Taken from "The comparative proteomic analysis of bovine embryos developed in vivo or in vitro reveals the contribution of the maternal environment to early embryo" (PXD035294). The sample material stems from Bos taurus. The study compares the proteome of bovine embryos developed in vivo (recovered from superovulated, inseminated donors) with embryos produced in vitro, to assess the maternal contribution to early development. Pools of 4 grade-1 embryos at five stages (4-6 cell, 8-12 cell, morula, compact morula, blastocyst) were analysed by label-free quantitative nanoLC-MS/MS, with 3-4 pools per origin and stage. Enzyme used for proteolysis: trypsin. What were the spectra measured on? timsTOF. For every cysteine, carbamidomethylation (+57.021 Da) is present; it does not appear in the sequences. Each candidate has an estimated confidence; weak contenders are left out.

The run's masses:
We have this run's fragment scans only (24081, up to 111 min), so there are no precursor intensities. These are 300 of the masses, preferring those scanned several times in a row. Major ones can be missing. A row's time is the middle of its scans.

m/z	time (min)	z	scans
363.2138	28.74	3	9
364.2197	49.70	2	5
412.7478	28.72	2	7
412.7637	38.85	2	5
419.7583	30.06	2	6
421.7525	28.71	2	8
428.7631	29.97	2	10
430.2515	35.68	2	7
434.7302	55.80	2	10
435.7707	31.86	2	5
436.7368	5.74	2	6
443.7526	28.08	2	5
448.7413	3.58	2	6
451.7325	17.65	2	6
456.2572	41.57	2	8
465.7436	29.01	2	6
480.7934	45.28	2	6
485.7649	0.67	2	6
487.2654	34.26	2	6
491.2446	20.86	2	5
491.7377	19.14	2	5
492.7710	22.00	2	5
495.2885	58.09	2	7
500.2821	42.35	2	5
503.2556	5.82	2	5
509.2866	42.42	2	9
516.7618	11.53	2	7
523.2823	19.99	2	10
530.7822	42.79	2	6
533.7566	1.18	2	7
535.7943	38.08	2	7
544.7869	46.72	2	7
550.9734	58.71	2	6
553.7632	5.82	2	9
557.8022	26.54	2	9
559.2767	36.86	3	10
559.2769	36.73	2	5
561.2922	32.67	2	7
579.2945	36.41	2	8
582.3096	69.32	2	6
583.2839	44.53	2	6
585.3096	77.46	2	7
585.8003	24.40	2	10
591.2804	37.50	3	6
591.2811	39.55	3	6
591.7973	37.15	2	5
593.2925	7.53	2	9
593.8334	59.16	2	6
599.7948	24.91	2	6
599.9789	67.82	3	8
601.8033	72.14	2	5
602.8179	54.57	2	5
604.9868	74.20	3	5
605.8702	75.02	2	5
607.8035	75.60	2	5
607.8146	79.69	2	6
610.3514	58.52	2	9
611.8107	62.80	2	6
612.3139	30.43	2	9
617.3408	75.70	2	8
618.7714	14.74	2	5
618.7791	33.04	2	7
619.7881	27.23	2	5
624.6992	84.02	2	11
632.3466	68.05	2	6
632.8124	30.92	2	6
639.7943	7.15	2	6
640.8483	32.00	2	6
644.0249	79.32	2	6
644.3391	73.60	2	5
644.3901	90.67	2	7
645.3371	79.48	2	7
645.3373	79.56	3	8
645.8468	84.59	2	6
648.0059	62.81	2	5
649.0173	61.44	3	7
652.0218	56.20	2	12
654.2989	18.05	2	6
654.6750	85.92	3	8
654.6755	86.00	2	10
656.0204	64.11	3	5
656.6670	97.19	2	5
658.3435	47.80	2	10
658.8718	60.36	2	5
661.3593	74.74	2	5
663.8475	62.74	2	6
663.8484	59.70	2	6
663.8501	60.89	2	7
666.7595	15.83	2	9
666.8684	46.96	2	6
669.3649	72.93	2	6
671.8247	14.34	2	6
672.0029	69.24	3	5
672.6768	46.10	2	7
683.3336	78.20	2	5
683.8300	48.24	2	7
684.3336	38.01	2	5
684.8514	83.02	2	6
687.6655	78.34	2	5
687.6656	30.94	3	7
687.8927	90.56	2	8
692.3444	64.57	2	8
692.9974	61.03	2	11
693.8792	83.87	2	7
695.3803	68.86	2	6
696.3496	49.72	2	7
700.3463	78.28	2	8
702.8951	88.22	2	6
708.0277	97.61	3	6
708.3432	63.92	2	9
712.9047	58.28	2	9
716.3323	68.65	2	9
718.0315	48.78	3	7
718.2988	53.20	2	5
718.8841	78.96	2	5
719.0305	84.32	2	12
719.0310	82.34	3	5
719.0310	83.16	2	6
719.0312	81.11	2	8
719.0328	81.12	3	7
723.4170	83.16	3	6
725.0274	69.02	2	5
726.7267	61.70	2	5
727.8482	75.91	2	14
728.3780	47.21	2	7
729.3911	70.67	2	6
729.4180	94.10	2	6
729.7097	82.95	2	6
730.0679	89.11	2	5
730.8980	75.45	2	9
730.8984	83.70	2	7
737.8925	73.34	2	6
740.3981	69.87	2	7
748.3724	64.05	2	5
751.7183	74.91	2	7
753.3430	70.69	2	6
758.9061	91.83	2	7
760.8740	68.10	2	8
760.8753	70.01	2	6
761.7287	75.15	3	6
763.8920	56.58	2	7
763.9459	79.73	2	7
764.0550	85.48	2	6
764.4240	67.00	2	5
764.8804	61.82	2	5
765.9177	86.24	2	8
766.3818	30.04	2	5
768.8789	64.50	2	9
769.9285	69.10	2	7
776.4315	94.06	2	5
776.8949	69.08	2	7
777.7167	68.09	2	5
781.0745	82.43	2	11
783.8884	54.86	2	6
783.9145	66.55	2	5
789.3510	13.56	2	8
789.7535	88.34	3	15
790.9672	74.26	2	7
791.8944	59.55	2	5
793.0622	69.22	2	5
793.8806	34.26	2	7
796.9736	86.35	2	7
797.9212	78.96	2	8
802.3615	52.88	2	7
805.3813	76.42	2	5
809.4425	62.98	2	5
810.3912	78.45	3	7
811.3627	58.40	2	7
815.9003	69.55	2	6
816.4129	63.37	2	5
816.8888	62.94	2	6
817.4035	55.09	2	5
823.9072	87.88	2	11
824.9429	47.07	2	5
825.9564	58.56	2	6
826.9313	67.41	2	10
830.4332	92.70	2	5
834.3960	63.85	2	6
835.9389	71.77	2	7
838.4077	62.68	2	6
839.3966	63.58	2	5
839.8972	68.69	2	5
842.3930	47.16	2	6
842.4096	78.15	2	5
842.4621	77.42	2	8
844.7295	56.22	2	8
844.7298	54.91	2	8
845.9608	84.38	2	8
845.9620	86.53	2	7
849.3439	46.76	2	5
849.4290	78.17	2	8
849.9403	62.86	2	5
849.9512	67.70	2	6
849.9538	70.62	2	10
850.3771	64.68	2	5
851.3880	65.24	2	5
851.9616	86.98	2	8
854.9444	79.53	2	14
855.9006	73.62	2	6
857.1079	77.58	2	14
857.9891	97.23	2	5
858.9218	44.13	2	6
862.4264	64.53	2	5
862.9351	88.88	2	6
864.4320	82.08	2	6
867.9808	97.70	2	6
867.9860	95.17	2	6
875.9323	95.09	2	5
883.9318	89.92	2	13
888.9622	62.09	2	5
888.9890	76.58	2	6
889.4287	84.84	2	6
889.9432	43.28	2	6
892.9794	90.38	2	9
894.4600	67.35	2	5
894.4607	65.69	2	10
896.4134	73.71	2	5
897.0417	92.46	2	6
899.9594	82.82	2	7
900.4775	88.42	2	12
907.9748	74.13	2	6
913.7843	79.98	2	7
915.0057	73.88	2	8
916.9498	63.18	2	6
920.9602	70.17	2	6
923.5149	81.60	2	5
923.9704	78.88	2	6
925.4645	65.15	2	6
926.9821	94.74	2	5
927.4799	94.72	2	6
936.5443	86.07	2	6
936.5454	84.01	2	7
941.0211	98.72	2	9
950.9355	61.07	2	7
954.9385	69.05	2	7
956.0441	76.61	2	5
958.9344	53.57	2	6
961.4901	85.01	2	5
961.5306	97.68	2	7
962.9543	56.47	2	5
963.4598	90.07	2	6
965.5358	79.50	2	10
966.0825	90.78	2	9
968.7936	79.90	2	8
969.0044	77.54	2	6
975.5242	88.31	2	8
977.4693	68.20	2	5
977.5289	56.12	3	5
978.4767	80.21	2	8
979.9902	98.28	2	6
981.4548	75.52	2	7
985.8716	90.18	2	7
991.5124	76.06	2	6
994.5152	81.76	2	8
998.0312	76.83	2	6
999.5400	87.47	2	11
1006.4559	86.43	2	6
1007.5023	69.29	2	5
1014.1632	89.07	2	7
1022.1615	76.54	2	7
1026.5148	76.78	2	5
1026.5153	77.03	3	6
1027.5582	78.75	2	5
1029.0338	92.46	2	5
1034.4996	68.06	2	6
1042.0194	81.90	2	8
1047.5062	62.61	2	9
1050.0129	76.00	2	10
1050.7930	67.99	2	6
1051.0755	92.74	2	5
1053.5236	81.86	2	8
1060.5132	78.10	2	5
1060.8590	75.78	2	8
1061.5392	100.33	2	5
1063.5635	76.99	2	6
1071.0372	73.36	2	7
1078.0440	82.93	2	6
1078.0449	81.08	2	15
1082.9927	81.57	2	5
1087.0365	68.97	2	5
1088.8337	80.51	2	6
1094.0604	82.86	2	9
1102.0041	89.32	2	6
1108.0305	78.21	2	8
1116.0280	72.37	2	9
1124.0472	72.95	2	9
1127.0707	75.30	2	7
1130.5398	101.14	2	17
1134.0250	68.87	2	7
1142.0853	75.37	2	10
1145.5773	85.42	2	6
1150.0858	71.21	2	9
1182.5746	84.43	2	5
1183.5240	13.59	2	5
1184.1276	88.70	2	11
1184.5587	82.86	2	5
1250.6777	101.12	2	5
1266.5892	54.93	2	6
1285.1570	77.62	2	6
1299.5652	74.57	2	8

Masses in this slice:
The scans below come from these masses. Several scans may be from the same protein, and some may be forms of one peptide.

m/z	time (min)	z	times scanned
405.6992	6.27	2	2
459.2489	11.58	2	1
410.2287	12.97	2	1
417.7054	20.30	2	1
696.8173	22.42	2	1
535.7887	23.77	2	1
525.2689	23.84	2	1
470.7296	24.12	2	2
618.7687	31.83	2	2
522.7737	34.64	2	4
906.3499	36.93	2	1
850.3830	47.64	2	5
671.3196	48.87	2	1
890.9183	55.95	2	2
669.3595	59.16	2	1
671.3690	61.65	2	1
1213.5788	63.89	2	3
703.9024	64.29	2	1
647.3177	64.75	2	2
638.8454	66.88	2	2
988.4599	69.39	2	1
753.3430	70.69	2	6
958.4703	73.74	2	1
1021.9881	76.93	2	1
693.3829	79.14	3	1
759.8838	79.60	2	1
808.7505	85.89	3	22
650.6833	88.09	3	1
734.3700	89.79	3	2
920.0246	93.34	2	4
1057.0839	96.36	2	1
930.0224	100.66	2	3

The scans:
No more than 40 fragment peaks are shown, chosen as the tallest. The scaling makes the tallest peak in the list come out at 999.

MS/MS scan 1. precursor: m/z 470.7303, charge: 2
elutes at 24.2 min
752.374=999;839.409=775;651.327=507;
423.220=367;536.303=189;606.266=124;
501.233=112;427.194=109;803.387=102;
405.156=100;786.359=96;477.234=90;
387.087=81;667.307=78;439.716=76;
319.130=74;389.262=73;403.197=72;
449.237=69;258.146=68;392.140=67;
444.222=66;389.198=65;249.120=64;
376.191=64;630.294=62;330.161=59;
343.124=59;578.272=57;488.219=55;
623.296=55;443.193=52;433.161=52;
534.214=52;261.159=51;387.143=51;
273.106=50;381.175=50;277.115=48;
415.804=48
Fragment assignments: 423.220 is y_3, 536.303 is y_4, 651.327 is y_5, 752.374 is y_6, 839.409 is y_7, 405.156 is b_4, 258.146 is y_2-H2O, 387.143 is b_4-H2O, 249.120 is int FE-CO, 261.159 is int IF, 277.115 is int FE, 330.161 is int TDI
Hits:
- TSTDIFEK, probability 99%

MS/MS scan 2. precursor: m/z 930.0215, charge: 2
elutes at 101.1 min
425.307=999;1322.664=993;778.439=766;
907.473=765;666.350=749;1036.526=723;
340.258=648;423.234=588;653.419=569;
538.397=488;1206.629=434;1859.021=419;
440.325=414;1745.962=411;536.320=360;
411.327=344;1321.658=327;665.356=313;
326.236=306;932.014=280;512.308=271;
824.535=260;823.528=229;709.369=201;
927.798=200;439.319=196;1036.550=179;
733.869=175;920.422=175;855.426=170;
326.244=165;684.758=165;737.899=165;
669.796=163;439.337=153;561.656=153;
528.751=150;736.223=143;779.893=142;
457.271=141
Fragment assignments: 423.234 is y_3, 536.320 is y_4, 665.356 is y_5, 778.439 is y_6, 907.473 is y_7, 1036.526 is y_8, 1206.629 is y_10, 1321.658 is y_11, 1745.962 is y_15, 340.258 is b_3, 538.397 is b_5, 653.419 is b_6, 823.528 is b_8, 326.244 is int LIV
Hits:
- LLIVVDGLEELELTFR, probability 99%

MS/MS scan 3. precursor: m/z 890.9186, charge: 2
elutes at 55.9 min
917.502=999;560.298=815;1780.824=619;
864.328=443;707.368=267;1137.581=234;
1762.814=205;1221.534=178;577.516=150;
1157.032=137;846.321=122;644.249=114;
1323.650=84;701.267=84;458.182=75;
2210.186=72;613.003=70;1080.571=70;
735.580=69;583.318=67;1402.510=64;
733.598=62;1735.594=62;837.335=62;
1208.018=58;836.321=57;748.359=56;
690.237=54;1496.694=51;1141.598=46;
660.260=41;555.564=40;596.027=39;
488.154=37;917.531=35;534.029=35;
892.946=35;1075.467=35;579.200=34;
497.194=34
Fragment assignments: 560.298 is y_5, 707.368 is y_6, 917.502 is y_8, 1080.571 is y_9, 1137.581 is y_10, 1323.650 is y_12, 748.359 is y_14^2+, 458.182 is b_5, 644.249 is b_7, 701.267 is b_8, 864.328 is b_9, 1221.534 is b_12, 497.194 is b_6-H2O, 846.321 is b_9-H2O, 1780.824 is precursor, 583.318 is int PLFPQ
Hits:
- GVEGDGEGYPLFPQSTK, probability 90%

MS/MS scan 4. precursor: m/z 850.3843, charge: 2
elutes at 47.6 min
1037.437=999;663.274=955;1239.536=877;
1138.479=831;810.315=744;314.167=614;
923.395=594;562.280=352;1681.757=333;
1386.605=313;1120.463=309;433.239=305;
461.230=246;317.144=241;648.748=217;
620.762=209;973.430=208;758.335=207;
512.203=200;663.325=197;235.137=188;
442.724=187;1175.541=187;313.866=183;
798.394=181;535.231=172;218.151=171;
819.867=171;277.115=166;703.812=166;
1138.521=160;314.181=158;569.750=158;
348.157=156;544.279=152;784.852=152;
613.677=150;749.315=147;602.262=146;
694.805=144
Fragment assignments: 663.274 is y_5, 810.315 is y_6, 923.395 is y_7, 1037.437 is y_8, 1138.479 is y_9, 569.750 is y_9^2+, 1239.536 is y_10, 1386.605 is y_11, 758.335 is y_12^2+, 314.167 is b_3, 461.230 is b_4, 562.280 is b_5, 663.325 is b_6, 1120.463 is y_9-H2O, 1175.541 is y_10-CH4SO, 749.315 is y_12-H2O^2+, 784.852 is y_13-H2O^2+, 544.279 is b_5-H2O, 433.239 is a_4, 277.115 is int EF, 317.144 is int TTN
Hits:
- IAEFTTNLM(ox)EEEEK, probability 99%

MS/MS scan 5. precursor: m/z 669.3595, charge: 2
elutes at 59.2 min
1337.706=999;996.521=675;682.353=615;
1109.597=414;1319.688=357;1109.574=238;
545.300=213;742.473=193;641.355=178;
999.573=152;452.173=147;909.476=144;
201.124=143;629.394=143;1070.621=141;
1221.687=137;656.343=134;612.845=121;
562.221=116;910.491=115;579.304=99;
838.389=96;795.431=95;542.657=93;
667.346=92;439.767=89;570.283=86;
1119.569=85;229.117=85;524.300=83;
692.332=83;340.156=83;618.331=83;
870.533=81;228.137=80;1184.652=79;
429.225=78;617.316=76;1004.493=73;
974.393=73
Fragment assignments: 545.300 is y_4, 682.353 is y_5, 795.431 is y_6, 909.476 is y_7, 996.521 is y_8, 1109.597 is y_9, 229.117 is b_2, 429.225 is b_4, 201.124 is a_2, 1337.706 is precursor
Hits:
- DLLSNLHQEIR, probability 99%

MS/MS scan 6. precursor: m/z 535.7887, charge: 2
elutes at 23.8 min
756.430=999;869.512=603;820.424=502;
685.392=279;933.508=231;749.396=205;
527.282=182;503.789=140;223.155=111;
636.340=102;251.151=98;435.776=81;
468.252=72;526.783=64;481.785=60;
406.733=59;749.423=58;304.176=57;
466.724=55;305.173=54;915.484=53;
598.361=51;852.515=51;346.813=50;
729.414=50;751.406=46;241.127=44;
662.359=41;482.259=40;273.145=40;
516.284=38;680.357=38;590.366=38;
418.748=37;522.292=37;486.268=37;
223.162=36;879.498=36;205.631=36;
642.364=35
Fragment assignments: 662.359 is y_5, 749.396 is y_6, 820.424 is y_7, 933.508 is y_8, 251.151 is b_2, 522.292 is b_5, 636.340 is b_6, 749.423 is b_7, 598.361 is y_5-CH4SO, 685.392 is y_6-CH4SO, 756.430 is y_7-CH4SO, 869.512 is y_8-CH4SO, 304.176 is b_3-H2O, 223.155 is a_2, 503.789 is precursor-CH4SO^2+, 526.783 is precursor-H2O^2+
Hits:
- HLASLNLM(ox)R, probability 99%

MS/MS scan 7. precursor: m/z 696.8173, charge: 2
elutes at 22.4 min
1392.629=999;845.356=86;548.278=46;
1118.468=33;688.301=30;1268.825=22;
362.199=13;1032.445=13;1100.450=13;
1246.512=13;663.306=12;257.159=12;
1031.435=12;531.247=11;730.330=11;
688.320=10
Fragment assignments: 362.199 is y_3, 548.278 is y_4, 663.306 is y_5, 730.330 is b_6, 845.356 is b_7, 1031.435 is b_8, 1118.468 is b_9, 1246.512 is b_10, 257.159 is y_2-H2O, 531.247 is y_4-NH3, 1100.450 is b_9-H2O, 688.301 is precursor-NH3^2+, 1392.629 is precursor, 1032.445 is b_8 isotope
Hits:
- REDLSEDWSQK, probability 99%

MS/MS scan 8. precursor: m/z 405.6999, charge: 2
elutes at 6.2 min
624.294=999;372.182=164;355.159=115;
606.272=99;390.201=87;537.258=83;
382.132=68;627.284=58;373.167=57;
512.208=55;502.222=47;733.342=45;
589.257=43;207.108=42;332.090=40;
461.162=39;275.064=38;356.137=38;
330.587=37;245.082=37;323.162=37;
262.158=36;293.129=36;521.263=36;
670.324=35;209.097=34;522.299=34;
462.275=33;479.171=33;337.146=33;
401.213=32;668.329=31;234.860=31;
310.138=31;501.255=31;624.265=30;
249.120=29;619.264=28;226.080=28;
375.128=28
Fragment assignments: 390.201 is y_3, 537.258 is y_4, 624.294 is y_5, 372.182 is y_3-H2O, 373.167 is y_3-NH3
Hits:
- SVSFENK, probability 85%
- another sequence or form, probability 15%

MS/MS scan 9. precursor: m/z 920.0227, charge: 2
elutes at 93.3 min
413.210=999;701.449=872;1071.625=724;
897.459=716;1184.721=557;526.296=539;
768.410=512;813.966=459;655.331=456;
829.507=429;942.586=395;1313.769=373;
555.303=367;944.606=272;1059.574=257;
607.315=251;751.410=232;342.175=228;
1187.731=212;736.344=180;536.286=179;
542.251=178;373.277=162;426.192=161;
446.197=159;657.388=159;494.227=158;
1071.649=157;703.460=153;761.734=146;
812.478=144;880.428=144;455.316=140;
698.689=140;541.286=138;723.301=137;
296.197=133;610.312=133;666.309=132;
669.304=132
Fragment assignments: -
Hits: no peptide assigned

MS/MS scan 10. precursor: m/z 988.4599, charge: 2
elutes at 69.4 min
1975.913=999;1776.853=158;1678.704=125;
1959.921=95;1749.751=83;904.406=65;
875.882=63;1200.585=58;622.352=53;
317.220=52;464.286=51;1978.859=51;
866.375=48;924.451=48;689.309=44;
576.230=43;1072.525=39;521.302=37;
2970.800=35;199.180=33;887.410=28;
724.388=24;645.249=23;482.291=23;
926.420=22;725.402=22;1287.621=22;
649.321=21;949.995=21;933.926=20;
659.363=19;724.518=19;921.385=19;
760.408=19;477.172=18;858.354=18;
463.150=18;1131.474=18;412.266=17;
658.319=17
Fragment assignments: 317.220 is y_3, 464.286 is y_4, 521.302 is y_5, 622.352 is y_6, 1072.525 is y_10, 1200.585 is y_11, 1287.621 is y_12, 1678.704 is y_15, 1749.751 is y_16, 689.309 is b_6, 904.406 is b_8, 866.375 is y_16-H2O^2+, 199.180 is a_2, 1975.913 is precursor, 463.150 is int AEM(ox)D
Hits:
- LLAEM(ox)DSQFDSTTGFLGK, probability 99%

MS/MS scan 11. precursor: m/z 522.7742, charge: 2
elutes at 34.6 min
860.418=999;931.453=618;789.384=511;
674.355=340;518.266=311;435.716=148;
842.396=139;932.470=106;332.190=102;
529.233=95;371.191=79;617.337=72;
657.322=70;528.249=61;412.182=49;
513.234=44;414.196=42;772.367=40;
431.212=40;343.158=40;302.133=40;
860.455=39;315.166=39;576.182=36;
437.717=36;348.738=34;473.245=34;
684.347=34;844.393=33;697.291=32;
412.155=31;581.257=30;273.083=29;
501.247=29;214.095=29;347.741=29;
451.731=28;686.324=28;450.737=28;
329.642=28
Fragment assignments: 332.190 is y_3, 518.266 is y_4, 617.337 is y_5, 674.355 is y_6, 789.384 is y_7, 860.418 is y_8, 931.453 is y_9, 371.191 is b_4, 315.166 is y_3-NH3, 501.247 is y_4-NH3, 657.322 is y_6-NH3, 842.396 is y_8-H2O, 343.158 is int ADGV
Hits:
- LAADGVWNAK, probability 99%

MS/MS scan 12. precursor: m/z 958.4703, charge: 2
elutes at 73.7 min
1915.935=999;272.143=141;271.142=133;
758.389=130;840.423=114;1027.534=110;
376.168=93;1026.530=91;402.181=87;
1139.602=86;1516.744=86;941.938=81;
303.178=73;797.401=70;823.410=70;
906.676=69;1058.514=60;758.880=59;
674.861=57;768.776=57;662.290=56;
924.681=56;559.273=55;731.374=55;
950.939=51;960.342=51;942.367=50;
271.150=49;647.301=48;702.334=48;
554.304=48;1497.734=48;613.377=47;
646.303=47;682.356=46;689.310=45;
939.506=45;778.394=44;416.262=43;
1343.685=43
Fragment assignments: 303.178 is y_2, 416.262 is y_3, 682.356 is y_5, 840.423 is y_7, 939.506 is y_8, 1026.530 is y_9, 1139.602 is y_10, 823.410 is y_14^2+, 271.142 is b_3, 402.181 is b_4, 646.303 is b_6, 1497.734 is y_13-NH3, 1058.514 is b_10-H2O, 376.168 is int MPF, 1027.534 is y_9 isotope
Hits:
- NGVMPFMLSVSAEHLQR, probability 99%

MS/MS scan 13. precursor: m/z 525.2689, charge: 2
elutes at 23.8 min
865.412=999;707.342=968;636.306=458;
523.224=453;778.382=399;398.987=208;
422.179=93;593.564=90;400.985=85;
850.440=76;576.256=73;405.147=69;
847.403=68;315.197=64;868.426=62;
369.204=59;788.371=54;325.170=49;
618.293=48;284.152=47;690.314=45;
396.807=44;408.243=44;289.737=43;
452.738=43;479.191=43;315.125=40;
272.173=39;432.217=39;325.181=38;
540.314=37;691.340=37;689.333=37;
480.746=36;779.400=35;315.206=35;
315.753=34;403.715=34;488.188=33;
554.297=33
Fragment assignments: 422.179 is y_3, 523.224 is y_4, 636.306 is y_5, 707.342 is y_6, 778.382 is y_7, 865.412 is y_8, 405.147 is y_3-NH3, 618.293 is y_5-H2O, 689.333 is y_6-H2O, 690.314 is y_6-NH3, 847.403 is y_8-H2O, 480.746 is y_9-H2O^2+, 325.181 is b_4-H2O
Hits:
- ALSAALTCSR, probability 99%

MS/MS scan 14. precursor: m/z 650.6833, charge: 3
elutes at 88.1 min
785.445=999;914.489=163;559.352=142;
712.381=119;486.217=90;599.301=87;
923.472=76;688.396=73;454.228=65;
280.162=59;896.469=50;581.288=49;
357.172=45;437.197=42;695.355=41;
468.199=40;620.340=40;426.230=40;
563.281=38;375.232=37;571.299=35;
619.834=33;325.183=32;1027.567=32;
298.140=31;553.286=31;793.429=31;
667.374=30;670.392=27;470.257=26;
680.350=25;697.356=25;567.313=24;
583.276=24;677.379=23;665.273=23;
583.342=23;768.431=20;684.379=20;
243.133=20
Fragment assignments: 375.232 is y_3, 559.352 is y_5, 688.396 is y_6, 785.445 is y_7, 914.489 is y_8, 1027.567 is y_9, 619.834 is y_11^2+, 243.133 is b_2, 357.172 is b_3, 486.217 is b_4, 599.301 is b_5, 712.381 is b_6, 923.472 is b_8, 670.392 is y_6-H2O, 768.431 is y_7-NH3, 896.469 is y_8-H2O, 667.374 is y_12-H2O^2+, 468.199 is b_4-H2O, 581.288 is b_5-H2O, 695.355 is b_6-NH3, 325.183 is int LPN, 454.228 is int PNLE, 470.257 is int LNEI, 620.340 is y_11^2+ isotope
Hits:
- ELNEILPNLEPEALSLR, probability 99%

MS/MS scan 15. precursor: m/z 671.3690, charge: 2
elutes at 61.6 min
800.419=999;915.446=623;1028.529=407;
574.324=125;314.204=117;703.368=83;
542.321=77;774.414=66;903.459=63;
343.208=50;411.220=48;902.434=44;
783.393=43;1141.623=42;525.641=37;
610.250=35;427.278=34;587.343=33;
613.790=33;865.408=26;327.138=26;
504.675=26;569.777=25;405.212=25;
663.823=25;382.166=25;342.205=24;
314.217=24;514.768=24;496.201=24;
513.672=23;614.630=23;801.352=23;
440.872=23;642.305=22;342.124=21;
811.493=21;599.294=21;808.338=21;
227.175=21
Fragment assignments: 574.324 is y_5, 703.368 is y_6, 800.419 is y_7, 915.446 is y_8, 1028.529 is y_9, 514.768 is y_9^2+, 1141.623 is y_10, 314.204 is b_3, 783.393 is y_7-NH3, 227.175 is int LL
Hits:
- SLLLDPETGQLR, probability 99%

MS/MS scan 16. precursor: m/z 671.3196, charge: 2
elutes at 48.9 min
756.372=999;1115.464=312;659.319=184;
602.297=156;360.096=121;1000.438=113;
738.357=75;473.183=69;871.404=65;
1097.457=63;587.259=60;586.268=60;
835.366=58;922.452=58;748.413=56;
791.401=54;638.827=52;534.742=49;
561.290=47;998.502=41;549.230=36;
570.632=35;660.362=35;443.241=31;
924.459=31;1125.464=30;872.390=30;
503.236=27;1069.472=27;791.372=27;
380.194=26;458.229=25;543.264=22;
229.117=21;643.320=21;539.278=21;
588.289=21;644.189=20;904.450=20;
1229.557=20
Fragment assignments: 602.297 is y_5, 659.319 is y_6, 756.372 is y_7, 871.404 is y_8, 1000.438 is y_9, 1115.464 is y_10, 586.268 is b_5, 738.357 is y_7-H2O, 1097.457 is y_10-H2O, 549.230 is y_10-H2O^2+, 229.117 is int LD, 473.183 is int LDED
Hits:
- LLDEDPGPSWGR, probability 99%

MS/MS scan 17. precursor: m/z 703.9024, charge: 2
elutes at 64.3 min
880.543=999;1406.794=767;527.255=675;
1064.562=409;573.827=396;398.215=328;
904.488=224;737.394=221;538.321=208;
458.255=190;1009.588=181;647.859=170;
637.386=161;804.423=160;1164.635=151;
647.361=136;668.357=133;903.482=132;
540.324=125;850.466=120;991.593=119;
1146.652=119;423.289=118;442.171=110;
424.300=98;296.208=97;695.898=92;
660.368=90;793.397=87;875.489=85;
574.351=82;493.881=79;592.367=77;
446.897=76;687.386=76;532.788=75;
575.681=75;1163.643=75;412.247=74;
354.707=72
Fragment assignments: 458.255 is y_4, 880.543 is y_8, 1009.588 is y_9, 1146.652 is y_10, 573.827 is y_10^2+, 647.361 is y_11^2+, 398.215 is b_3, 527.255 is b_4, 737.394 is b_6, 850.466 is b_7, 1064.562 is b_9, 532.788 is b_9^2+, 1163.643 is b_10, 991.593 is y_9-H2O, 1406.794 is precursor, 538.321 is int PLLVD, 637.386 is int PLLVDV, 647.859 is y_11^2+ isotope
Hits:
- LFHEPLLVDVPK, probability 99%

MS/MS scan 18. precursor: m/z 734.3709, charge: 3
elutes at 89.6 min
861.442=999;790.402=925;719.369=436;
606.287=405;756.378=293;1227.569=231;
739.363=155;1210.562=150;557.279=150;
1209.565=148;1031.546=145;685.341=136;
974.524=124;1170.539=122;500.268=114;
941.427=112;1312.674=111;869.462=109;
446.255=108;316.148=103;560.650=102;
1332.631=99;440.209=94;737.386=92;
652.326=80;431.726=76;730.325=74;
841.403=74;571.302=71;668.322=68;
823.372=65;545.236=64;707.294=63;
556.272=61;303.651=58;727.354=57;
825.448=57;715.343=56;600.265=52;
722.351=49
Fragment assignments: 446.255 is y_4, 606.287 is y_5, 303.651 is y_5^2+, 719.369 is y_6, 790.402 is y_7, 861.442 is y_8, 974.524 is y_9, 1031.546 is y_10, 1332.631 is y_13, 316.148 is b_3, 500.268 is b_5, 571.302 is b_6, 685.341 is b_7, 756.378 is b_8, 869.462 is b_9, 1170.539 is b_12, 1227.569 is b_13, 668.322 is b_7-NH3, 739.363 is b_8-NH3, 1209.565 is b_13-H2O, 1210.562 is b_13-NH3
Hits:
- SLDLAANALGDEGIAALCEGLK, probability 99%

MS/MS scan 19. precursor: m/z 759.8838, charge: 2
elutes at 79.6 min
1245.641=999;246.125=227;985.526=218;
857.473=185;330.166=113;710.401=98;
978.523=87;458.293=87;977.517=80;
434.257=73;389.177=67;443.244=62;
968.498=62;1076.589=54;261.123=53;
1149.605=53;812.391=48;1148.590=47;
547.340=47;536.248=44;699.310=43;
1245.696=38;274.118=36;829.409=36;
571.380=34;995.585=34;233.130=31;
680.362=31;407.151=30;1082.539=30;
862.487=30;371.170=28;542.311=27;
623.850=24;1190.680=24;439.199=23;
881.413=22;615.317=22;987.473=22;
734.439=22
Fragment assignments: 434.257 is y_4, 547.340 is y_5, 710.401 is y_6, 857.473 is y_7, 985.526 is y_8, 1148.590 is y_9, 1245.641 is y_10, 274.118 is b_2, 371.170 is b_3, 968.498 is y_8-NH3, 246.125 is a_2, 261.123 is int PY, 389.177 is int PYQ, 536.248 is int PYQF, 699.310 is int PYQFY, 812.391 is int PYQFYL
Hits:
- CLPYQFYLSSLK, probability 99%
Likely interfering peptide: SELLVDQYLPLTK/2 at m/z 759.92, with 443.244 is b_4, 458.293 is y_4, 542.311 is b_5, 571.380 is y_5, 734.439 is y_6, 977.517 is y_8, 1076.589 is y_9

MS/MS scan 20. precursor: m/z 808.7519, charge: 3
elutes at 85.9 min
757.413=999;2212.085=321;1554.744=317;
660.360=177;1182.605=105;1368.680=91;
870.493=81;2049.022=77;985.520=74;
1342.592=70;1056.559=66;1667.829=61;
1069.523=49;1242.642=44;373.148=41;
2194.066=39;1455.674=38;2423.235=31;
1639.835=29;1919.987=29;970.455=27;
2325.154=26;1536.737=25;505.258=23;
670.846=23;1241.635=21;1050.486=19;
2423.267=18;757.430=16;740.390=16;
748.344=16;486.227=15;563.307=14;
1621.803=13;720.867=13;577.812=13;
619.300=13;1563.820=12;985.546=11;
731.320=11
Fragment assignments: 563.307 is y_5, 660.360 is y_6, 757.413 is y_7, 870.493 is y_8, 985.520 is y_9, 1056.559 is y_10, 1242.642 is y_11, 1563.820 is y_14, 1919.987 is y_17, 2049.022 is y_18, 2212.085 is y_19, 2325.154 is y_20, 505.258 is b_4, 619.300 is b_5, 748.344 is b_6, 1069.523 is b_9, 1182.605 is b_10, 1368.680 is b_11, 1554.744 is b_13, 1667.829 is b_14, 740.390 is y_7-NH3, 2194.066 is y_19-H2O, 731.320 is b_6-NH3, 1536.737 is b_13-H2O, 1639.835 is a_14, 373.148 is int WAD, 486.227 is int LWAD
Hits:
- VIYENEIHALWADLPPSTISR, probability 99%

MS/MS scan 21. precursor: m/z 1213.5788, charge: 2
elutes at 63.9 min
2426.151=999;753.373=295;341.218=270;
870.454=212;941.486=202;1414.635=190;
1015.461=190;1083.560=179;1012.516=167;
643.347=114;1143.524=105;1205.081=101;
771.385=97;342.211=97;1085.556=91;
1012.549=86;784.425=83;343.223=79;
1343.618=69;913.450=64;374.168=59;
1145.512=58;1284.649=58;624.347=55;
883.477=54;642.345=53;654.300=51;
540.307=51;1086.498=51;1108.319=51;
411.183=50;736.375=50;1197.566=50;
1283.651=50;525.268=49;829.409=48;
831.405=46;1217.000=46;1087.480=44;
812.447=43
Fragment assignments: 341.218 is y_3, 643.347 is y_6, 829.409 is y_8, 1015.461 is y_10, 1086.498 is y_11, 1143.524 is y_12, 1343.618 is y_14, 1414.635 is y_15, 771.385 is b_8, 870.454 is b_9, 941.486 is b_10, 1012.516 is b_11, 1083.560 is b_12, 1283.651 is b_14, 411.183 is b_4-H2O, 654.300 is b_7-H2O, 753.373 is b_8-H2O, 1205.081 is precursor-NH3^2+, 2426.151 is precursor, 374.168 is int ASSQ, 1284.649 is b_14 isotope
Hits:
- EVAEAATVVAAAEAGAGEDASSQPPK, probability 90%

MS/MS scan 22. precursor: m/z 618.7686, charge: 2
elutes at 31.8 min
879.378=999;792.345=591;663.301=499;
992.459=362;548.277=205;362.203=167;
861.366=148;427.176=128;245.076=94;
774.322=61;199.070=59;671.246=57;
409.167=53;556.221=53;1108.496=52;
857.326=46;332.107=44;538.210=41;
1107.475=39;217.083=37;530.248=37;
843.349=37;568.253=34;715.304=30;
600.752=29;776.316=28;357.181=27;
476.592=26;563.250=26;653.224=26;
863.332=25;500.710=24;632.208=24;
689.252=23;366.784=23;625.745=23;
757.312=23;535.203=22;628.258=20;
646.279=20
Against scan 7, the neutral mass is about 156.10 Da lighter. The peaks in common include that scan's y_3, y_4 and y_5. Shifted by that mass: that scan's b_7 to 689.252 (b_6 here).
Fragment assignments: 362.203 is y_3, 548.277 is y_4, 663.301 is y_5, 792.345 is y_6, 879.378 is y_7, 992.459 is y_8, 1107.475 is y_9, 245.076 is b_2, 689.252 is b_6, 646.279 is y_5-NH3, 774.322 is y_6-H2O, 861.366 is y_7-H2O, 427.176 is b_4-H2O, 556.221 is b_5-H2O, 671.246 is b_6-H2O, 857.326 is b_7-H2O, 217.083 is a_2, 332.107 is int SED
Hits:
- EDLSEDWSQK, probability 99%

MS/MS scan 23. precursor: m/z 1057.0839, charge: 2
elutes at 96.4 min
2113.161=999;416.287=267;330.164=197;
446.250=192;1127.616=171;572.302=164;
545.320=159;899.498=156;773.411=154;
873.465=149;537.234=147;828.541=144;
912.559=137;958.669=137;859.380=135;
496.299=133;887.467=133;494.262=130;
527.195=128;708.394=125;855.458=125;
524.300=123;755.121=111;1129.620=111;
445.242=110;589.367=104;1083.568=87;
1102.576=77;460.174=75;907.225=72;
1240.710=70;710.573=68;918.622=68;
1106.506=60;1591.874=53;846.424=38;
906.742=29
Fragment assignments: 416.287 is y_4, 899.498 is y_9, 1127.616 is y_11, 1240.710 is y_12, 524.300 is b_5, 873.465 is b_8, 855.458 is b_8-H2O, 1083.568 is b_10-H2O, 2113.161 is precursor
Hits:
- VPDVLFTTIDLPVDATVIGK, probability 60%
- another sequence or form, probability 40%

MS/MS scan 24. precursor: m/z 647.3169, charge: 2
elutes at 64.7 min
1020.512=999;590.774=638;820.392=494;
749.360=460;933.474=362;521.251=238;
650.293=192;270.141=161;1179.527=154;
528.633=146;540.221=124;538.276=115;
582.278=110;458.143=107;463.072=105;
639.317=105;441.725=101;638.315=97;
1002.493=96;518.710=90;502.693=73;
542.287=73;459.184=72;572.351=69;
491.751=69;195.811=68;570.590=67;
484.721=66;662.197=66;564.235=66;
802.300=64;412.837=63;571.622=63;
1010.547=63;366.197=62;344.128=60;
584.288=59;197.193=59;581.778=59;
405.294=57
Fragment assignments: 521.251 is y_4, 650.293 is y_5, 749.360 is y_6, 820.392 is y_7, 933.474 is y_8, 1020.512 is y_9, 590.774 is y_10^2+, 1002.493 is y_9-H2O, 638.315 is precursor-H2O^2+
Hits:
- LCSLAVEGMWK, probability 99%

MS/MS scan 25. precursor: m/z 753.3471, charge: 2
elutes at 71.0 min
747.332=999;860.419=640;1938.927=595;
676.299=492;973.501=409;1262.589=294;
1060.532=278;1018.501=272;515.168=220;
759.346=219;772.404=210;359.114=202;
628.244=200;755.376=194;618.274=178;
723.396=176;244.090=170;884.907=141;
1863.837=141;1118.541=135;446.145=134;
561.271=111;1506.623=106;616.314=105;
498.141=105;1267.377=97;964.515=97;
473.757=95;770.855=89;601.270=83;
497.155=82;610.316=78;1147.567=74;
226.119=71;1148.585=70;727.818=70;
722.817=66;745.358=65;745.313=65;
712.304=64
Fragment assignments: 561.271 is y_4, 676.299 is y_5, 747.332 is y_6, 860.419 is y_7, 973.501 is y_8, 1060.532 is y_9, 1147.567 is y_10, 1262.589 is y_11, 244.090 is b_2, 359.114 is b_3, 446.145 is b_4, 759.346 is b_7, 515.168 is b_5-H2O
Hits:
- DQDSSLLADWAER, probability 99%

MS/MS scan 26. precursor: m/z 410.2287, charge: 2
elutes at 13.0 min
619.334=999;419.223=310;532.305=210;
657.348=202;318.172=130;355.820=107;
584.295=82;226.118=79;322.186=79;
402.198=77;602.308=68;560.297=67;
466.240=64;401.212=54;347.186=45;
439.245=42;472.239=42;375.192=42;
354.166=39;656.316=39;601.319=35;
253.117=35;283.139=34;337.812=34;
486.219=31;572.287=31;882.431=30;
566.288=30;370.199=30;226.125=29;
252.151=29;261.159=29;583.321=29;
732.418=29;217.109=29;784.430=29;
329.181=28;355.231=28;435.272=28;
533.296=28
Fragment assignments: 261.159 is y_2, 318.172 is y_3, 419.223 is y_4, 532.305 is y_5, 619.334 is y_6, 732.418 is y_7, 401.212 is y_4-H2O, 402.198 is y_4-NH3, 601.319 is y_6-H2O, 602.308 is y_6-NH3, 656.316 is b_7-NH3
Hits:
- SLSLTGNK, probability 99%

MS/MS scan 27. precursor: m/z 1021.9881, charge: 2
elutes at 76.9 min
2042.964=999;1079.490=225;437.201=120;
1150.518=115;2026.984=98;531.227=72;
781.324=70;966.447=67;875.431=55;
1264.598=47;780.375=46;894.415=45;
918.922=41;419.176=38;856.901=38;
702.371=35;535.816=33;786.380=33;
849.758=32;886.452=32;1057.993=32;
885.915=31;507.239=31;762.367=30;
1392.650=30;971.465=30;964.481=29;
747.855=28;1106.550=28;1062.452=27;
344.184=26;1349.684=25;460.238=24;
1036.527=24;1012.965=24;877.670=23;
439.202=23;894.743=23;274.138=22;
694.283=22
Fragment assignments: 531.227 is y_4, 694.283 is y_5, 781.324 is y_6, 894.415 is y_7, 1079.490 is y_9, 1150.518 is y_10, 1392.650 is y_12, 971.465 is y_17^2+, 274.138 is b_3, 437.201 is b_4, 780.375 is b_7, 964.481 is b_9, 1349.684 is b_13, 1062.452 is y_9-NH3, 762.367 is b_7-H2O, 875.431 is b_8-H2O, 1012.965 is precursor-H2O^2+, 2042.964 is precursor, 507.239 is int YITE
Hits:
- TATYITELANALSYCHSK, probability 99%

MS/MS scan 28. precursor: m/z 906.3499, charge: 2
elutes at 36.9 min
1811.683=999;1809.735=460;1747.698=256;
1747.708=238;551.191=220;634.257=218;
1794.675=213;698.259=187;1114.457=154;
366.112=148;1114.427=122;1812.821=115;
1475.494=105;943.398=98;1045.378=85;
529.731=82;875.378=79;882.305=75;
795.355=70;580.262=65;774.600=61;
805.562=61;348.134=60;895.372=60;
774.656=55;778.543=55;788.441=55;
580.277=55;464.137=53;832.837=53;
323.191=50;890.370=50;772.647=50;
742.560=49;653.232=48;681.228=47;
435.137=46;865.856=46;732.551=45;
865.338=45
Fragment assignments: 580.262 is y_4, 795.355 is y_6, 1114.427 is y_9, 366.112 is b_3, 551.191 is b_5, 698.259 is b_6, 681.228 is b_6-NH3, 1811.683 is precursor
Hits:
- M(diox)AMNAFGDM(ox)TNEEFR, probability 20%
- MAM(diox)NAFGDM(ox)TNEEFR, probability 20%
- another sequence or form, probability 60%
The peaks do not settle the modification site.

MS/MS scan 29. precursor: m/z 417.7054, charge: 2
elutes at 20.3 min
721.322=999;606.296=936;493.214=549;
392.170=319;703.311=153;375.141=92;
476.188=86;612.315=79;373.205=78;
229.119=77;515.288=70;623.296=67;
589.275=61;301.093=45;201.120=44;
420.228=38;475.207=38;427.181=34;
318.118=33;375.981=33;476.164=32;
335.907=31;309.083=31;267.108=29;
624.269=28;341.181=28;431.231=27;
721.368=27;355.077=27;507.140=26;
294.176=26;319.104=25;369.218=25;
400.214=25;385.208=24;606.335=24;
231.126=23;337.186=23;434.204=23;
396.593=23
Fragment assignments: 392.170 is y_3, 493.214 is y_4, 606.296 is y_5, 721.322 is y_6, 229.119 is b_2, 318.118 is y_2-NH3, 375.141 is y_3-NH3, 475.207 is y_4-H2O, 476.188 is y_4-NH3, 589.275 is y_5-NH3, 703.311 is y_6-H2O, 201.120 is a_2, 301.093 is int TGC-H2O, 319.104 is int TGC
Hits:
- LDLTGCR, probability 99%

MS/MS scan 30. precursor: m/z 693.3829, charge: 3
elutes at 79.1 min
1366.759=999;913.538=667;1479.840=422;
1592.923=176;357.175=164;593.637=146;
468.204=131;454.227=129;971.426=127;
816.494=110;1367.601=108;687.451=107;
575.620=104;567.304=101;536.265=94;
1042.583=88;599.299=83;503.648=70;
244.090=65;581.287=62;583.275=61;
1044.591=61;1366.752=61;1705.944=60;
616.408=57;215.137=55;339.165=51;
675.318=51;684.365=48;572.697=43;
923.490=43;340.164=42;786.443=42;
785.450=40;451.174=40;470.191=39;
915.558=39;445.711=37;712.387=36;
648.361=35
Against scan 14, the neutral mass is about 128.10 Da heavier. The peaks in common include scan 14's b_3, b_5, b_6 and b_8. Moved by the same mass: that scan's y_5 to 687.451 (y_6 here), y_6 to 816.494 (y_7 here), y_7 to 913.538 (y_8 here), y_8 to 1042.583 (y_9 here).
Fragment assignments: 616.408 is y_5, 687.451 is y_6, 816.494 is y_7, 913.538 is y_8, 1042.583 is y_9, 1366.759 is y_12, 1479.840 is y_13, 1592.923 is y_14, 357.175 is b_3, 599.299 is b_5, 712.387 is b_6, 923.490 is b_8, 339.165 is b_3-H2O, 468.204 is b_4-H2O, 581.287 is b_5-H2O, 215.137 is a_2, 244.090 is int NE, 454.227 is int PNLE
Hits:
- ELNEILPNLEPEALSLRK, probability 99%

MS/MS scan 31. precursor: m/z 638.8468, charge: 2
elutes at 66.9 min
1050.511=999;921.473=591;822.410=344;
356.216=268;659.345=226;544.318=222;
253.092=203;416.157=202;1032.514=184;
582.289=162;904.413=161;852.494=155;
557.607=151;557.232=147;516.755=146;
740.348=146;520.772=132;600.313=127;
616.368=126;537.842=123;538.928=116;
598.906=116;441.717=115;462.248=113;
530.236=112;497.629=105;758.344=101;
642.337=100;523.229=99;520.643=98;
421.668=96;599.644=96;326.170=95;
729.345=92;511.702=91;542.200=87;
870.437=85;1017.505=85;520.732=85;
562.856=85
Fragment assignments: 544.318 is y_4, 659.345 is y_5, 822.410 is y_6, 921.473 is y_7, 1050.511 is y_8, 356.216 is b_3, 870.437 is b_7, 642.337 is y_5-NH3, 1032.514 is y_8-H2O, 516.755 is y_8-H2O^2+, 253.092 is int DH
Hits:
- LLEVYDHLFK, probability 99%

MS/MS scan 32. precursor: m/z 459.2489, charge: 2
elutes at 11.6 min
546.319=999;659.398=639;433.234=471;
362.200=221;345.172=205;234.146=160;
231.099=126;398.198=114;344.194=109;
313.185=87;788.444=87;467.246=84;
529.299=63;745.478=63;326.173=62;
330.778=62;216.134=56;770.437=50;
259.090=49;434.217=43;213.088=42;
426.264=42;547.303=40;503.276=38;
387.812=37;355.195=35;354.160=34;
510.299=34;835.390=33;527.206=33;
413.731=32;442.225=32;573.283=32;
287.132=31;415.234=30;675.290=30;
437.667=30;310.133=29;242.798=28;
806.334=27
Fragment assignments: 234.146 is y_2, 362.200 is y_3, 433.234 is y_4, 546.319 is y_5, 659.398 is y_6, 788.444 is y_7, 259.090 is b_2, 216.134 is y_2-H2O, 345.172 is y_3-NH3, 770.437 is y_7-H2O, 354.160 is b_3-H2O, 467.246 is b_4-H2O, 287.132 is int AQS, 313.185 is int LAQ, 426.264 is int ILAQ
Hits:
- EEILAQSK, probability 99%

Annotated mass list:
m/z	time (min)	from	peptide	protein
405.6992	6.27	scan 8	SVSFENK	ZP2
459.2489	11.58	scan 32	EEILAQSK	MYH9
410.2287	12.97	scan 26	SLSLTGNK	NLRP5
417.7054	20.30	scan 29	LDLTGCR	NLRP5
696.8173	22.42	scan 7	REDLSEDWSQK	NLRP8
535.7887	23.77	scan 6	HLASLNLM(ox)R	NLRP5
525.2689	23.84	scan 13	ALSAALTCSR	NLRP5
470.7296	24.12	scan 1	TSTDIFEK	NLRP5
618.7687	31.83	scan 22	EDLSEDWSQK	NLRP8
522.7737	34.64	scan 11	LAADGVWNAK	NLRP5
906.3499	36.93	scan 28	M(diox)AMNAFGDM(ox)TNEEFR (only a guess)	CTSL (or a close relative), if the peptide is right
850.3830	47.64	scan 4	IAEFTTNLM(ox)EEEEK	MYH9
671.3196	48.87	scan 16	LLDEDPGPSWGR	BCL2L10
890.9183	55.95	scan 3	GVEGDGEGYPLFPQSTK	NLRP5
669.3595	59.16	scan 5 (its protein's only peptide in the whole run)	DLLSNLHQEIR	GLE1 (rests on one peptide)
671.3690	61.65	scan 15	SLLLDPETGQLR	PLBD2
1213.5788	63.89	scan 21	EVAEAATVVAAAEAGAGEDASSQPPK	VAT1
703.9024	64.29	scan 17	LFHEPLLVDVPK	CTSL (or a close relative)
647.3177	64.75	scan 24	LCSLAVEGMWK	NLRP8
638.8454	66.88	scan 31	LLEVYDHLFK	NUP155
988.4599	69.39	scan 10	LLAEM(ox)DSQFDSTTGFLGK	BET1
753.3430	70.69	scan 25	DQDSSLLADWAER	NLRP5
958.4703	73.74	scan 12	NGVMPFMLSVSAEHLQR	NLRP8
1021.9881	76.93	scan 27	TATYITELANALSYCHSK	AURKA
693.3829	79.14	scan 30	ELNEILPNLEPEALSLRK	NLRP8
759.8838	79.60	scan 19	CLPYQFYLSSLK	ZP2
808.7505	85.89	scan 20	VIYENEIHALWADLPPSTISR	ZP2
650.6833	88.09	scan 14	ELNEILPNLEPEALSLR	NLRP8
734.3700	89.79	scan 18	SLDLAANALGDEGIAALCEGLK	NLRP5
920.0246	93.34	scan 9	unlabelled	-
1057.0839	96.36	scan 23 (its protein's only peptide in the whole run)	VPDVLFTTIDLPVDATVIGK (uncertain)	C2CD5, if the peptide is right (rests on one peptide)
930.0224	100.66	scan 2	LLIVVDGLEELELTFR	NLRP5

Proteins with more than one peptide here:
- Scans 1, 2, 3, 6, 11, 13, 18, 25, 26 and 29: 10 peptides of NACHT, LRR and PYD domains-containing protein 5 (NLRP5, Q647I9). These scans cover residues 74-81, 257-285, 435-444, 501-517, 741-747, 797-804, 968-989 and 1011-1029 of its 1098 residues.
- Scans 4 and 32: 2 peptides of Myosin-9 (MYH9, F1MQ37). These scans cover residues 1001-1014 and 1662-1669 of its 1965 residues.
- Scans 7, 12, 14, 22, 24 and 30: 6 peptides of NLR family pyrin domain containing 8 (NLRP8, E1BL33). These scans cover residues 40-56, 122-139, 301-311 and 456-466 of its 1061 residues.
- Scans 8, 19 and 20: 3 peptides of Zona pellucida sperm-binding protein 2 (ZP2, Q9BH10). These scans cover residues 281-287, 324-335 and 430-450 of its 713 residues.